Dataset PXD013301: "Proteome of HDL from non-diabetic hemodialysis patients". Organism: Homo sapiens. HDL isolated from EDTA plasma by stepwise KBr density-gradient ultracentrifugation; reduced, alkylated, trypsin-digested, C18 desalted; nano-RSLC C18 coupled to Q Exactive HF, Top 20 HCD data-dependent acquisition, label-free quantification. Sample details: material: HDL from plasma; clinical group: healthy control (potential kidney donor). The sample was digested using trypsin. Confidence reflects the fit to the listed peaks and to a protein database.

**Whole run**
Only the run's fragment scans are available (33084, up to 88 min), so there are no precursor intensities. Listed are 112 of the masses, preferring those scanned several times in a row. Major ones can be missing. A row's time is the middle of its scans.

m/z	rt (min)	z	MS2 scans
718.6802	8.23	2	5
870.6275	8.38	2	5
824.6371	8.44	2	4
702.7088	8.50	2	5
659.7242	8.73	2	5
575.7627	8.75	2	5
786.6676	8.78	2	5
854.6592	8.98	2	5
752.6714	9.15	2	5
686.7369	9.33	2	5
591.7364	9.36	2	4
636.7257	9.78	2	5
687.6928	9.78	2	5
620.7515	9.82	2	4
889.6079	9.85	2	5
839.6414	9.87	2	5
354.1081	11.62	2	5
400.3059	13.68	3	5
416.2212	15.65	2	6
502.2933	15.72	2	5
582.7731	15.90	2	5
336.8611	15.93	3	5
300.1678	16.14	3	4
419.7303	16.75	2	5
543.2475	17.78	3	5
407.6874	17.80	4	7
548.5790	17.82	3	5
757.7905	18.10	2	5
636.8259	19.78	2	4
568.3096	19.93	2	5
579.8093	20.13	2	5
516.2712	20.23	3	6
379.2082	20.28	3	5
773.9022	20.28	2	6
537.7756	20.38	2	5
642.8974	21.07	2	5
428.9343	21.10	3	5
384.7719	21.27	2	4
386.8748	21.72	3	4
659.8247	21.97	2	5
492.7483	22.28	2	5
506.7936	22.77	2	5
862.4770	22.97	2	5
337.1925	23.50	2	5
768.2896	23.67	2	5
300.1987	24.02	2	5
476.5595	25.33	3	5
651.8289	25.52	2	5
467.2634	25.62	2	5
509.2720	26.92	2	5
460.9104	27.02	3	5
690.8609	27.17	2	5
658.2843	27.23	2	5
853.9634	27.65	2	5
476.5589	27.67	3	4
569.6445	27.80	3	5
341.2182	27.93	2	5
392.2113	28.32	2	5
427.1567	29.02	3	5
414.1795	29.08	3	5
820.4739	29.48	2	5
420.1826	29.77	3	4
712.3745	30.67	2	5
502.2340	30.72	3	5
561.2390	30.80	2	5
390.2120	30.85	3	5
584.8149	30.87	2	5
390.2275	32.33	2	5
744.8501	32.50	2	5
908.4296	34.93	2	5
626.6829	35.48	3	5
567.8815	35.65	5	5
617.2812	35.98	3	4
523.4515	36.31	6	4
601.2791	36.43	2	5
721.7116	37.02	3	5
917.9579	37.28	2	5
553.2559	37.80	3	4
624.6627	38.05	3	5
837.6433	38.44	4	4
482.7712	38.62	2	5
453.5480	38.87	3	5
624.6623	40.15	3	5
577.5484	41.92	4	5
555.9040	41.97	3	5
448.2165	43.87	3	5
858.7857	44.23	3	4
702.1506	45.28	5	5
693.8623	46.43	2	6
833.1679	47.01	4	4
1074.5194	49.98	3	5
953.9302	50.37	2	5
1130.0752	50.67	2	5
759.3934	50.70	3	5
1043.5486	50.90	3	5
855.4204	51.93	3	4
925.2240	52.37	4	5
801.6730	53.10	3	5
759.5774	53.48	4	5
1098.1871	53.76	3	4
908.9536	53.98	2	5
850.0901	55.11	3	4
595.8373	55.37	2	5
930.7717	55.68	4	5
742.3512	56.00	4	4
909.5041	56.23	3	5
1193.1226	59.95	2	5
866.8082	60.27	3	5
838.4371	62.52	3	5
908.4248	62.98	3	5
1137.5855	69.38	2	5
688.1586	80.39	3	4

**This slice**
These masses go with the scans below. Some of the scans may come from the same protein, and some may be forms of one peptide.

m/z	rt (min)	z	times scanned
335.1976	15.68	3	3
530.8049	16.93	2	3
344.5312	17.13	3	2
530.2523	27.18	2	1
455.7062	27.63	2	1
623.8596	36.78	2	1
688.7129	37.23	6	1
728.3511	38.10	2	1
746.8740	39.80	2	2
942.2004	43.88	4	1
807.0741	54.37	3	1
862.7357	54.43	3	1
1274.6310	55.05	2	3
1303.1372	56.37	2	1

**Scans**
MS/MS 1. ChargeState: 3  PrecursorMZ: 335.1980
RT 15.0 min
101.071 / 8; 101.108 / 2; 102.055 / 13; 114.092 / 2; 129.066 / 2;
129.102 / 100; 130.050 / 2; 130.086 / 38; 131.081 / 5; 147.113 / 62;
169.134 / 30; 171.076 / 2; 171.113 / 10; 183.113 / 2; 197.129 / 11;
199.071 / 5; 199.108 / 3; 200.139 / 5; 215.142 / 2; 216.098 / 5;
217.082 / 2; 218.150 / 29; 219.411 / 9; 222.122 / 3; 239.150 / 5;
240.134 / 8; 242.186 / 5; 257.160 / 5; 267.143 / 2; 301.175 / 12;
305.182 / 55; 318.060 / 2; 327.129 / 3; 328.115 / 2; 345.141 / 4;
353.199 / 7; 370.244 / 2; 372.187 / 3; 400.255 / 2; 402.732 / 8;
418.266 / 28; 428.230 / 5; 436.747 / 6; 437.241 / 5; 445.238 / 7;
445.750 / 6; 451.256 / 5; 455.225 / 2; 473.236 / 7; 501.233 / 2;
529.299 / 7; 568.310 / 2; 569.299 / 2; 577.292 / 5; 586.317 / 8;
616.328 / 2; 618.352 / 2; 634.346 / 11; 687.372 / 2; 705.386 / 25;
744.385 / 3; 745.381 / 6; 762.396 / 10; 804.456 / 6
Peptide candidates: {"IKQSELSAK": "99%"}
From: Apolipoprotein C-I (APOC1, P02654)
Peaks accounted for: 129.102: y1-H2O, 147.113: y1, 305.182: y3, 130.086: y1-NH3, 218.150: y2, 418.266: y4, 102.055: imm(E), 634.346: y6, 762.396: y7, 101.071: imm(Q), 586.317: b5, 473.236: int(KQSE), 529.299: y5-H2O, 445.750: y8 2+, 436.747: y8-H2O 2+, 216.098: int(QS), 257.160: int(KQ), 200.139: y2-H2O, 437.241: y8-NH3 2+, 242.186: b2, 199.071: int(SE-H2O), 345.141: int(QSE), 327.129: int(QSE-H2O), 744.385: y7-H2O, 400.255: y4-H2O, 370.244: b3, 568.310: b5-H2O, 616.328: y6-H2O, 217.082: int(SE), 101.108: imm(K)

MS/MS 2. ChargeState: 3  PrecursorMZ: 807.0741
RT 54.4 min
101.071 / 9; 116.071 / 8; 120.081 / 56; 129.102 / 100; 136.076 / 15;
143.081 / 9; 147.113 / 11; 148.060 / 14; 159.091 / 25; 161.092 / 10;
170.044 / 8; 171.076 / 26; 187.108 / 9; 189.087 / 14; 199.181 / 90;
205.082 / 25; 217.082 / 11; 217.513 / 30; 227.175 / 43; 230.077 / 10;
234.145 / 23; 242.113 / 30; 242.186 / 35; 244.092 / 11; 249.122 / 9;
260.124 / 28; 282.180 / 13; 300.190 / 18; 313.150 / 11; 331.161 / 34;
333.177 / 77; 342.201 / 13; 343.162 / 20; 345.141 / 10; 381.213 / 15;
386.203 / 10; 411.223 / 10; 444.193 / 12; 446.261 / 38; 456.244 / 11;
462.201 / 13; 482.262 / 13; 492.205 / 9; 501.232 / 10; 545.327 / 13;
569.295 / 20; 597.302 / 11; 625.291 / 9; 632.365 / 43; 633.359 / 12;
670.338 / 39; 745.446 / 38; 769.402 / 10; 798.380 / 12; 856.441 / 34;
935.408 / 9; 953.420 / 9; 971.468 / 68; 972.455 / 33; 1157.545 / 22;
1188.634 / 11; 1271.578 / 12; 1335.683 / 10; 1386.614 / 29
Peptide candidates: {"STAAMSTYTGIFTDQVLSVLKGE": "99%"}
From: Apolipoprotein C-II (APOC2, P02655)
Peaks accounted for: 333.177: y3, 120.081: imm(F), 632.365: y6, 745.446: y7, 446.261: y4, 331.161: b4, 242.113: b3-H2O, 260.124: b3, 171.076: b2-H2O, 205.082: y2, 343.162: int(DQV), 300.190: int(VLS), 136.076: imm(Y), 189.087: b2, 148.060: y1, 545.327: y5, 282.180: int(VLS-H2O), 462.201: b5, 444.193: b5-H2O, 313.150: b4-H2O, 456.244: int(DQVL), 345.141: int(TDQ), 161.092: a2, 492.205: int(FTDQ), 101.071: imm(Q)

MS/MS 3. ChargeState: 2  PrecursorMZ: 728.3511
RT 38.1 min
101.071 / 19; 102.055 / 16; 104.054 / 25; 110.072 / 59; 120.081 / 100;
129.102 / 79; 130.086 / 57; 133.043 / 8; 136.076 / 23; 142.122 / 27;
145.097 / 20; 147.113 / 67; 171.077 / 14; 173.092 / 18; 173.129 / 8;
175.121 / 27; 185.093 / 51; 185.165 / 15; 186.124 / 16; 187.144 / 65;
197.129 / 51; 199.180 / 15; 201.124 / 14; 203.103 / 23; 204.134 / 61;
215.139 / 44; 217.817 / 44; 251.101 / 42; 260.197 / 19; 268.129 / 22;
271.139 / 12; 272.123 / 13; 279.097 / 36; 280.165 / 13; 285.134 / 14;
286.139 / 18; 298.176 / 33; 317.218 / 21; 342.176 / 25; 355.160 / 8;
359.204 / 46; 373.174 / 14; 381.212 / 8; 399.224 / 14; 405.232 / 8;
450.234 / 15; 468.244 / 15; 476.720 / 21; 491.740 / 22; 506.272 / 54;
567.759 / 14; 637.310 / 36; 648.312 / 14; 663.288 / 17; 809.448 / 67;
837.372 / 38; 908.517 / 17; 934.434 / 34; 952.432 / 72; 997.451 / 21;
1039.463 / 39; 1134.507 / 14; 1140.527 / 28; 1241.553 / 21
Peptide candidates: {"ITTTSPW[Dioxidation]MFPSR": "85%"}
From: Phosphatidylcholine-sterol acyltransferase (LCAT, P04180)
Peaks accounted for: 120.081: imm(F), 952.432: y7, 187.144: a2, 506.272: y4, 185.093: int(SP), 197.129: b2-H2O, 359.204: y3, 215.139: b2, 1039.463: y8, 837.372: y6-H2O, 637.310: y5, 934.434: y7-H2O, 298.176: b3-H2O, 1140.527: y9, 175.121: y1, 342.176: y3-NH3, 104.054: imm(M), 203.103: int(TT), 268.129: int(TSP-H2O), 1241.553: y10, 476.720: y7 2+, 286.139: int(TSP), 663.288: y11-NH3 2+, 399.224: b4-H2O

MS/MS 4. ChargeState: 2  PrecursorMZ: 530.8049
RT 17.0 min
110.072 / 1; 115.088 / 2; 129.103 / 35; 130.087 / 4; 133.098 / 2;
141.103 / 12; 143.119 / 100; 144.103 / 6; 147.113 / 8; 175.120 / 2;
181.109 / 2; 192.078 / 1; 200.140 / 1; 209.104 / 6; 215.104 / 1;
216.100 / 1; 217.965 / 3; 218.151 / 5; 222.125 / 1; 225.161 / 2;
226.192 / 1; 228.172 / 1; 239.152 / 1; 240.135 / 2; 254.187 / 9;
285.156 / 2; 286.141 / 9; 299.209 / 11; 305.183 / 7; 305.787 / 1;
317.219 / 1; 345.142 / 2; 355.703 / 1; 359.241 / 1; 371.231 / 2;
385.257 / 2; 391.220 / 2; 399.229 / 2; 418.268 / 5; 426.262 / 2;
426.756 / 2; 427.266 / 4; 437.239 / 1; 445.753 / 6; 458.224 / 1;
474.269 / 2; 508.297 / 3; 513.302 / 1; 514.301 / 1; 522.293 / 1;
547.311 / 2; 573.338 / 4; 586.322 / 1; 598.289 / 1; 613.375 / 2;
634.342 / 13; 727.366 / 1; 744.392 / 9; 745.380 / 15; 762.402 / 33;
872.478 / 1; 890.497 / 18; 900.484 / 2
Compared with scan 1, the neutral mass is about 57.02 Da heavier. The peaks in common include that scan's y1, y2, y3, y4, y6, y7 and y8 2+. Moved by the same mass: that scan's b2 to 299.209, b3 to 427.266.
Peptide candidates: {"[Carbamidomethyl]-IKQSELSAK": "85%"}
From: Apolipoprotein C-I (APOC1, P02654)
Peaks accounted for: 143.119: a1, 129.103: y1-H2O, 762.402: y7, 890.497: y8, 745.380: y7-NH3, 634.342: y6, 299.209: b2, 744.392: y7-H2O, 147.113: y1, 305.183: y3, 445.753: y8 2+, 218.151: y2, 418.268: y4, 427.266: b3, 130.087: y1-NH3, 547.311: y5, 345.142: int(QSE), 514.301: b4, 522.293: p-NH3 2+, 216.100: int(QS), 437.239: y8-NH3 2+, 458.224: int(QSEL), 200.140: y2-H2O

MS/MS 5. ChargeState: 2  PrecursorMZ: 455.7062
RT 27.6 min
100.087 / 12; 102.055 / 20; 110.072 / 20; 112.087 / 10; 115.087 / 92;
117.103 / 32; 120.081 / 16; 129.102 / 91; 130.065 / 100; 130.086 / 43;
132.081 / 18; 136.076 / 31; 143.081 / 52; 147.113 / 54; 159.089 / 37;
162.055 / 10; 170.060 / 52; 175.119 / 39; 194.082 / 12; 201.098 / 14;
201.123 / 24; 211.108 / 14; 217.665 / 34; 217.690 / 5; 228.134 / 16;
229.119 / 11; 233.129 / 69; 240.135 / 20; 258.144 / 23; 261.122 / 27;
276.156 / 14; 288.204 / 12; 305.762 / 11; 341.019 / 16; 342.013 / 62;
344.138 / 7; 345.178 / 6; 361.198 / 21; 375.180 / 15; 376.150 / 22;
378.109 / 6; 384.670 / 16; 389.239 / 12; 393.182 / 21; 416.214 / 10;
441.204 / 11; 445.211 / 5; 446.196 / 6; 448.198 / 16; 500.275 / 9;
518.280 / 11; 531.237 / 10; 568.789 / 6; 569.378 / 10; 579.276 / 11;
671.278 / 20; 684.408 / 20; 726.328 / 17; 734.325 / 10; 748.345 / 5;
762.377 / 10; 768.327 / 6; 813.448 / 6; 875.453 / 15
Peptide candidates: {"AAPYDW[Dioxidation]R": "35%"}
From: Phosphatidylcholine-sterol acyltransferase (LCAT, P04180), if the peptide is right
Peaks accounted for: 115.087: a2, 143.081: b2, 175.119: y1, 159.089: imm(W), 136.076: imm(Y), 376.150: int(PYD), 240.135: b3, 671.278: y4, 384.670: y5 2+, 375.180: y2-H2O, 112.087: imm(R-NH3), 768.327: y5

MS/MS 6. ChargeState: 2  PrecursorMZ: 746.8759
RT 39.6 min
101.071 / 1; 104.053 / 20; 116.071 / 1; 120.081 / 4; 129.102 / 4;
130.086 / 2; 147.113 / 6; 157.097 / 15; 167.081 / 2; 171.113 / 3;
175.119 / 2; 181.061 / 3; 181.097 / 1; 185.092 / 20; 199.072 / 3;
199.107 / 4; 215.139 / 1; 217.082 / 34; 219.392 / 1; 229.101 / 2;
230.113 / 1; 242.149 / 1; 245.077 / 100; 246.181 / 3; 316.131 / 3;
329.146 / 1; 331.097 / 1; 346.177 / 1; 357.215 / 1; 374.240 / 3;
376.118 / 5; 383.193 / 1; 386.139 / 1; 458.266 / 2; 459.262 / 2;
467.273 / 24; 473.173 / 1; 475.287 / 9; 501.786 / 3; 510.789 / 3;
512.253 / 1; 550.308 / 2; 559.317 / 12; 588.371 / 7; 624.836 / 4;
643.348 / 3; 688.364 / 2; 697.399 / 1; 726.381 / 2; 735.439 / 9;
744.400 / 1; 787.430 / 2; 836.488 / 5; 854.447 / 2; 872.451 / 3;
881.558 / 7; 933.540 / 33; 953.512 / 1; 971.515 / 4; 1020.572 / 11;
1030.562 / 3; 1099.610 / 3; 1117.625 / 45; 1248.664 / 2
Peptide candidates: {"DEMPSPTFLTQVK": "90%"}
From: Apolipoprotein C-II (APOC2, P02655)
Peaks accounted for: 245.077: b2, 1117.625: y10, 217.082: a2, 933.540: y8, 467.273: y8 2+, 104.053: imm(M), 185.092: int(PS), 157.097: int(PS-CO), 559.317: y10 2+, 1020.572: y9, 475.287: y4, 735.439: y6, 588.371: y5, 147.113: y1, 836.488: y7, 376.118: b3, 624.836: y11 2+, 120.081: imm(F), 129.102: y1-H2O, 199.107: int(PT), 246.181: y2, 510.789: y9 2+, 316.131: int(MPS), 171.113: int(PT-CO), 643.348: int(PSPTFL), 1099.610: y10-H2O, 501.786: y9-H2O 2+, 374.240: y3, 130.086: y1-NH3, 688.364: int(PTFLTQ), 229.101: int(MP), 459.262: int(PTFL), 550.308: y10-H2O 2+, 1248.664: y11, 167.081: int(PS-H2O), 346.177: int(PTF), 215.139: int(LT), 181.097: int(PT-H2O), 230.113: int(TQ), 101.071: imm(Q), 357.215: y3-NH3, 383.193: int(PSPT), 473.173: b4

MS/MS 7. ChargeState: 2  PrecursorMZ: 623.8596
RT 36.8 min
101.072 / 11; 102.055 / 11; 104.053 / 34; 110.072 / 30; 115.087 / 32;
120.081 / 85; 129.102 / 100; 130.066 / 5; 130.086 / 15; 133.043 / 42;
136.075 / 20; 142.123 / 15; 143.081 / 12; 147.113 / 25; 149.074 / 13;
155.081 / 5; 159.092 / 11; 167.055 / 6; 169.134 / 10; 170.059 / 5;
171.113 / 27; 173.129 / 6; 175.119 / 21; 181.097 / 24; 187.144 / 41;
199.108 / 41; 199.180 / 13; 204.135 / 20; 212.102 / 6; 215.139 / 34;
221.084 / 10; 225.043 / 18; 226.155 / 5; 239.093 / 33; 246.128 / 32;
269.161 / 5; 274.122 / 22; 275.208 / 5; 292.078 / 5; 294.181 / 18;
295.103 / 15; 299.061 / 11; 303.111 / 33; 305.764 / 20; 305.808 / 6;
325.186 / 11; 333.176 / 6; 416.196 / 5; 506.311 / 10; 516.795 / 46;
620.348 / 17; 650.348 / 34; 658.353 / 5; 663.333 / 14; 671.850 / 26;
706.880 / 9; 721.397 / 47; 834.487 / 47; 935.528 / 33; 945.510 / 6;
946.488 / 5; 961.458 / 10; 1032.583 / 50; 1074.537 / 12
Peptide candidates: {"ITPTITNFALR": "99%"}
From: Serpin A11 (SERPINA11, Q86U17)
Peaks accounted for: 120.081: imm(F), 1032.583: y9, 721.397: y6, 834.487: y7, 516.795: y9 2+, 187.144: a2, 215.139: b2, 935.528: y8, 175.119: y1, 294.181: b3-H2O, 620.348: y5, 506.311: y4

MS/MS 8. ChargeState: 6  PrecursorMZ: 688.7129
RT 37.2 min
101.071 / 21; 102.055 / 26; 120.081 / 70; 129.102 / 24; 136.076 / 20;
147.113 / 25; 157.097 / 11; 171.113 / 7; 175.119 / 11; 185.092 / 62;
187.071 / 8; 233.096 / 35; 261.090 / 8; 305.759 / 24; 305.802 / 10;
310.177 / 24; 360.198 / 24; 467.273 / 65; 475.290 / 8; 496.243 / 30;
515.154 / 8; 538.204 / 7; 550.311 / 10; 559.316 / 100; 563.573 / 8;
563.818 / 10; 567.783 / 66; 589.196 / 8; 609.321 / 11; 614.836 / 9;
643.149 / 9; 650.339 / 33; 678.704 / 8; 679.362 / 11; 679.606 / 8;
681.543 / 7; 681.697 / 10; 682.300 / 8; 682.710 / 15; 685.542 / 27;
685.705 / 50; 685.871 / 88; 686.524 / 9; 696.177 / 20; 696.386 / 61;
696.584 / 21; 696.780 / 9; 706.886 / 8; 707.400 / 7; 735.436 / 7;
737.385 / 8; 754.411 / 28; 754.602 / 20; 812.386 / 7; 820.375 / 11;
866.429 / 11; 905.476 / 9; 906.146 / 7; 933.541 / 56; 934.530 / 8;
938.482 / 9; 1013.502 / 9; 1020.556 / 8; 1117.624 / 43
Peptide candidates: {"LLPALFLVLLVLGFEVQGTQQPQQDEMPSPTFLTQVK via the M+2 peak": "55%"}
From: Apolipoprotein C-II (APOC2, P02655), if the peptide is right
Peaks accounted for: 559.316: y10 2+, 685.871: p-NH3 6+ M+2, 120.081: imm(F), 467.273: y8 2+, 933.541: y8, 685.705: p-NH3 6+ M+1, 1117.624: y10, 685.542: p-NH3 6+, 102.055: imm(E), 147.113: y1, 129.102: y1-H2O, 101.071: imm(Q), 550.311: y10-H2O 2+, 475.290: y4, 735.436: y6

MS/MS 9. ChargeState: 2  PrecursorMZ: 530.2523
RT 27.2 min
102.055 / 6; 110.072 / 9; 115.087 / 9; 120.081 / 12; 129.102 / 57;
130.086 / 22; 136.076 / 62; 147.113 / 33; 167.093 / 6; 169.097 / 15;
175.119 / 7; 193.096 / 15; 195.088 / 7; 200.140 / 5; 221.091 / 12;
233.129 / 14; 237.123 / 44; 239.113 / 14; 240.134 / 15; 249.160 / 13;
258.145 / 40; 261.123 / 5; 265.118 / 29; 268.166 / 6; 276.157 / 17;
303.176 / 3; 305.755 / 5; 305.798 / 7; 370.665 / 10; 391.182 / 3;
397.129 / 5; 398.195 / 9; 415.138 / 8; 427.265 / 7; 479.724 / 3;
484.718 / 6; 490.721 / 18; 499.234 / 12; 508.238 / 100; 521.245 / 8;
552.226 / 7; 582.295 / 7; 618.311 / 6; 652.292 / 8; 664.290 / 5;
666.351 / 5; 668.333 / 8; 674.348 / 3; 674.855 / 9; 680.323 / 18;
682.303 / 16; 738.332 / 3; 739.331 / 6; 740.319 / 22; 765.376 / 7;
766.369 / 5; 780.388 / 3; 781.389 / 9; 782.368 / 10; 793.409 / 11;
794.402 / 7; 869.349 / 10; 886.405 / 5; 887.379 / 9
Peptide candidates: {"TYLPAVDEK with an aluminium ion in place of three protons (+23.958 Da); the site is not settled": "90%"}
From: Apolipoprotein C-II (APOC2, P02655)
Peaks accounted for: 136.076: imm(Y), 129.102: y1-H2O, 237.123: a2, 258.145: y2-H2O, 147.113: y1, 265.118: b2, 130.086: y1-NH3, 276.157: y2, 682.303: y6, 398.195: y7 2+, 521.245: p-H2O 2+, 415.138: y3, 102.055: imm(E), 268.166: int(PAV), 397.129: y3-H2O, 664.290: y6-H2O, 479.724: y8 2+

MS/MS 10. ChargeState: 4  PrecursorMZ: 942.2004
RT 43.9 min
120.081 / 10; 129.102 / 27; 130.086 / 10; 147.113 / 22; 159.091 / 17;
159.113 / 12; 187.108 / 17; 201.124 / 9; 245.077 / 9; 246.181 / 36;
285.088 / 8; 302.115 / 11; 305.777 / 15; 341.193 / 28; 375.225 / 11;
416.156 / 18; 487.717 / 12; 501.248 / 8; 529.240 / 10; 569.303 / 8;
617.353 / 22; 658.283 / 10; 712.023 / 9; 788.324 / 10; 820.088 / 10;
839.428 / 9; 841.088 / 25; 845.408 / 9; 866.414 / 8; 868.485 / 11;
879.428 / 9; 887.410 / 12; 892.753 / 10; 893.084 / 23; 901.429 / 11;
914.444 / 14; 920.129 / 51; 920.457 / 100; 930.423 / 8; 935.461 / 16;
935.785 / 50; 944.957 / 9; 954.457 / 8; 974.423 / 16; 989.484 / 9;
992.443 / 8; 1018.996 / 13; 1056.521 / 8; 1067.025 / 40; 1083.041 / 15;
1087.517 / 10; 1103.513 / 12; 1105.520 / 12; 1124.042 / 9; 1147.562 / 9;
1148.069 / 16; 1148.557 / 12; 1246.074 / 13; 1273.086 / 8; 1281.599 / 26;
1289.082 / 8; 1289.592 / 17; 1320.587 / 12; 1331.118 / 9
Peptide candidates: {"VSN[Deamidated]GAGTMSVSLVADENPFAQGALKSEDC[Carbamidomethyl]FILDHGK": "80%"}
From: Gelsolin (GSN, P06396), if the peptide is right
Peaks accounted for: 1067.025: y19 2+, 341.193: y3, 129.102: y1-H2O, 1281.599: y23 2+, 147.113: y1, 187.108: b2, 974.423: b11-H2O, 1246.074: y22 2+, 159.113: a2, 1105.520: b12, 1320.587: y11, 120.081: imm(F), 788.324: b9-H2O, 130.086: y1-NH3, 1087.517: b12-H2O, 1331.118: y24 2+, 845.408: y15 2+, 1124.042: y20 2+, 944.957: y17 2+, 989.484: y8, 569.303: y5, 501.248: int(PFAQG), 1273.086: y23-NH3 2+, 954.457: y26 3+, 992.443: b11

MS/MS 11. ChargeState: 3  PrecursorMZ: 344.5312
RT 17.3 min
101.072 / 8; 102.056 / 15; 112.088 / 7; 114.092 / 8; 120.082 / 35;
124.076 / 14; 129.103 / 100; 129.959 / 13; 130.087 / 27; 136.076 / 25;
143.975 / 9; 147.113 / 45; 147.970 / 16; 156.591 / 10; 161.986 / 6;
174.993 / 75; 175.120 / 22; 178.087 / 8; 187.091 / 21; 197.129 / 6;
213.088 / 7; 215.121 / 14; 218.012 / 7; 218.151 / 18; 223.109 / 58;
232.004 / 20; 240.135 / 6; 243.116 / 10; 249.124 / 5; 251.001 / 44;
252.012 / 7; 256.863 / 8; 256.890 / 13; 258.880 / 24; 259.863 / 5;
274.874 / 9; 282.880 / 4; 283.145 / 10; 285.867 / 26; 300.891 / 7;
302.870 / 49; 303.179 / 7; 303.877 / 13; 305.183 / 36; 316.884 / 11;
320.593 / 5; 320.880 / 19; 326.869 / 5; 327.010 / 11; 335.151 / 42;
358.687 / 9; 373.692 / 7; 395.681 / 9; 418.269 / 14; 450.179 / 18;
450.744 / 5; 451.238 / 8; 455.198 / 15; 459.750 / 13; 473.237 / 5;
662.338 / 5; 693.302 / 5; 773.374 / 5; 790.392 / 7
Relative to scan 1, the neutral mass is about 28.00 Da heavier. Recurring here: that scan's y1, y2, y3 and y4. Shifted by that mass, divided by the ion's charge: that scan's y6 to 662.338, y7 to 790.392, y8 2+ to 459.750.
Peptide candidates: {"IKQS[Formyl]ELSAK": "85%"}
From: Apolipoprotein C-I (APOC1, P02654)
Peaks accounted for: 129.103: y1-H2O, 147.113: y1, 305.183: y3, 130.087: y1-NH3, 218.151: y2, 102.056: imm(E), 418.269: y4, 459.750: y8 2+, 451.238: y8-NH3 2+, 101.072: imm(Q), 790.392: y7, 773.374: y7-NH3, 662.338: y6, 450.744: y8-H2O 2+

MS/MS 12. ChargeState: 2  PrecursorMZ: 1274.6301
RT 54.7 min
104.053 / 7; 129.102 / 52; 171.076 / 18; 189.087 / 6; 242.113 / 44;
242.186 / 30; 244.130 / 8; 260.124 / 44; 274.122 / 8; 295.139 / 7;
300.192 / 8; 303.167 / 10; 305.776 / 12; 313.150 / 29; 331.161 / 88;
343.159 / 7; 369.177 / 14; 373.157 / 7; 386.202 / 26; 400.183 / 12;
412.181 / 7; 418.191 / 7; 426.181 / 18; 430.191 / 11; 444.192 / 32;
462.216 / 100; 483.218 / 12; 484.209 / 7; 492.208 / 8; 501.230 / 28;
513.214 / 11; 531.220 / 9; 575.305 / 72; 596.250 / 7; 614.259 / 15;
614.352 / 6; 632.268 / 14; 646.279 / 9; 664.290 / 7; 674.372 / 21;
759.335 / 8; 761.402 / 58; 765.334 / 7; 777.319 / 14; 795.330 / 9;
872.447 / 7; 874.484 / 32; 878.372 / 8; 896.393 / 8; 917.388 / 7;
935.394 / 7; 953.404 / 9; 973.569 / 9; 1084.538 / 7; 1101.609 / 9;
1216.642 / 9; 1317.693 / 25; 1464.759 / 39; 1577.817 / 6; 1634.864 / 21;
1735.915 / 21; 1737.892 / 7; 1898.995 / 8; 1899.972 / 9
Against scan 2, this peptide measures about 129.05 Da heavier. Shared peaks include scan 2's b2, b3 and b4. Moved by the same mass: that scan's y3 to 462.216 (y4 here), y4 to 575.305 (y5 here), y5 to 674.372 (y6 here), y6 to 761.402 (y7 here), y7 to 874.484 (y8 here).
Peptide candidates: {"STAAMSTYTGIFTDQVLSVLKGEE": "99%"}
From: Apolipoprotein C-II (APOC2, P02655)
Peaks accounted for: 462.216: y4, 331.161: b4, 575.305: y5, 761.402: y7, 242.113: b3-H2O, 260.124: b3, 1464.759: y13, 444.192: b5-H2O, 874.484: y8, 242.186: int(LK), 313.150: b4-H2O, 1317.693: y12, 1634.864: y15, 674.372: y6, 1735.915: y16, 171.076: b2-H2O, 632.268: b7-H2O, 303.167: a4, 531.220: b6-H2O, 795.330: b8-H2O, 1101.609: y10, 953.404: b10-H2O, 973.569: y9, 1216.642: y11, 274.122: int(AAM), 244.130: int(TAA), 896.393: b9-H2O, 300.192: int(VLS), 492.208: int(FTDQ), 1898.995: y17, 343.159: int(DQV), 104.053: imm(M), 189.087: b2

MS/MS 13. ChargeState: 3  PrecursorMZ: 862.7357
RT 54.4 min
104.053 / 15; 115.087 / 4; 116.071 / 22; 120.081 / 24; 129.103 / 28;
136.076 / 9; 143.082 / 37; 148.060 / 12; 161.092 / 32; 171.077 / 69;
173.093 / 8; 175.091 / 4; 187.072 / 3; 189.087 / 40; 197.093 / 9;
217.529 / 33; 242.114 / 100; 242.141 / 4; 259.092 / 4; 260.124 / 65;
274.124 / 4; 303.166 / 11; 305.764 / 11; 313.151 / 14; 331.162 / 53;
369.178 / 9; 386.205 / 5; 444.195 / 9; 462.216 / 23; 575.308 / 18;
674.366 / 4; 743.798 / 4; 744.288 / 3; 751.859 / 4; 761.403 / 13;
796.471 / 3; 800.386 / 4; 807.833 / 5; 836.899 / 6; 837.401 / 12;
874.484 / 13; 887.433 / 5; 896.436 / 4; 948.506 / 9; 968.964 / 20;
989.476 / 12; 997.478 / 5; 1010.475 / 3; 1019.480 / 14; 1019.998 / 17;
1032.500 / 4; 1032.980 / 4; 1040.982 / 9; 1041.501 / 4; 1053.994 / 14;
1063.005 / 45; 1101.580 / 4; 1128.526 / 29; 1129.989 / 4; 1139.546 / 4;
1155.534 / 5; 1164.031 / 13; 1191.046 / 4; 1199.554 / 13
Relative to scan 12, the neutral mass is about 37.94 Da heavier. The peaks in common include that scan's b2, b3, b4, y4, y5, y6, y7 and y8.
Peptide candidates: {"STAAMSTYTGIFTDQVLSVLKGEE and a calcium ion in place of two protons (+37.947 Da), position not fixed by the fragments": "90%"}
From: Apolipoprotein C-II (APOC2, P02655)
Peaks accounted for: 242.114: b3-H2O, 171.077: b2-H2O, 260.124: b3, 331.162: b4, 1063.005: y19 2+, 189.087: b2, 143.082: int(AA), 161.092: a2, 1128.526: y20 2+, 120.081: imm(F), 462.216: y4, 968.964: y17 2+, 575.308: y5, 104.053: imm(M), 1019.480: y18 2+, 1053.994: y19-H2O 2+, 313.151: b4-H2O, 761.403: y7, 1164.031: y21 2+, 1199.554: y22 2+, 874.484: y8, 148.060: y1, 303.166: a4, 444.195: b5-H2O, 136.076: imm(Y), 173.093: int(TA), 836.899: y15 2+, 1155.534: b22 2+, 887.433: y16 2+, 674.366: y6, 1191.046: y22-NH3 2+, 274.124: int(AAM), 115.087: int(AA-CO), 751.859: y13 2+, 259.092: y2-H2O, 187.072: int(GE), 1010.475: y18-H2O 2+

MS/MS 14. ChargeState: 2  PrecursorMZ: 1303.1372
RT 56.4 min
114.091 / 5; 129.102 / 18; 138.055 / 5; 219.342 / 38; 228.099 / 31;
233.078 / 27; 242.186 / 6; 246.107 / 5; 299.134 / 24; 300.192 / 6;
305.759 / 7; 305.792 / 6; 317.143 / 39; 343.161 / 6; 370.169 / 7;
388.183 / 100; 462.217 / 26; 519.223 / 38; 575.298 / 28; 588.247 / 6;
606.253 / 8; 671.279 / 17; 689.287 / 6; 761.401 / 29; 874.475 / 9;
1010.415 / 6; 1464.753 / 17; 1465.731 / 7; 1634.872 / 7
Peptide candidates: {"[Carbamidomethyl]-STAAMSTYTGIFTDQVLSVLKGEE": "40%"}
From: Apolipoprotein C-II (APOC2, P02655), if the peptide is right
Peaks accounted for: 388.183: b4, 317.143: b3, 519.223: b5, 228.099: b2-H2O, 761.401: y7, 575.298: y5, 462.217: y4, 299.134: b3-H2O, 1464.753: y13, 874.475: y8, 606.253: b6, 370.169: b4-H2O, 1634.872: y15, 242.186: int(LK), 343.161: int(DQV), 588.247: b6-H2O, 300.192: int(VLS), 1010.415: b10-H2O, 689.287: b7-H2O, 246.107: b2

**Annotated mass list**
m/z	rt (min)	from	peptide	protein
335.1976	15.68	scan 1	IKQSELSAK	APOC1
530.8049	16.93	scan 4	[Carbamidomethyl]-IKQSELSAK	APOC1
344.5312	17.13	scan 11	IKQS[Formyl]ELSAK	APOC1
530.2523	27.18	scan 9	TYLPAVDEK with an aluminium ion in place of three protons (+23.958 Da); the site is not settled	APOC2
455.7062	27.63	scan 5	AAPYDW[Dioxidation]R (only a guess)	LCAT, if the peptide is right
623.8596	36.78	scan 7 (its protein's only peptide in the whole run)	ITPTITNFALR	SERPINA11 (rests on one peptide)
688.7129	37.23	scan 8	LLPALFLVLLVLGFEVQGTQQPQQDEMPSPTFLTQVK via the M+2 peak (uncertain)	APOC2, if the peptide is right
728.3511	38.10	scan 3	ITTTSPW[Dioxidation]MFPSR	LCAT
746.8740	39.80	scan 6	DEMPSPTFLTQVK	APOC2
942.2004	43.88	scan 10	VSN[Deamidated]GAGTMSVSLVADENPFAQGALKSEDC[Carbamidomethyl]FILDHGK (uncertain)	GSN, if the peptide is right
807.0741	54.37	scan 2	STAAMSTYTGIFTDQVLSVLKGE	APOC2
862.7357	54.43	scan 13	STAAMSTYTGIFTDQVLSVLKGEE with a calcium ion in place of two protons (+37.947 Da) (unlocalised)	APOC2
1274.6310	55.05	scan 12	STAAMSTYTGIFTDQVLSVLKGEE	APOC2
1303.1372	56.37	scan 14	[Carbamidomethyl]-STAAMSTYTGIFTDQVLSVLKGEE (only a guess)	APOC2, if the peptide is right

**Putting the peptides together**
- Scans 2, 6, 9, 12 and 13: 4 peptides of Apolipoprotein C-II (APOC2, P02655). These scans cover residues 29-41, 62-70 and 78-101 of its 101 residues. Scans 8 and 14 may belong here too.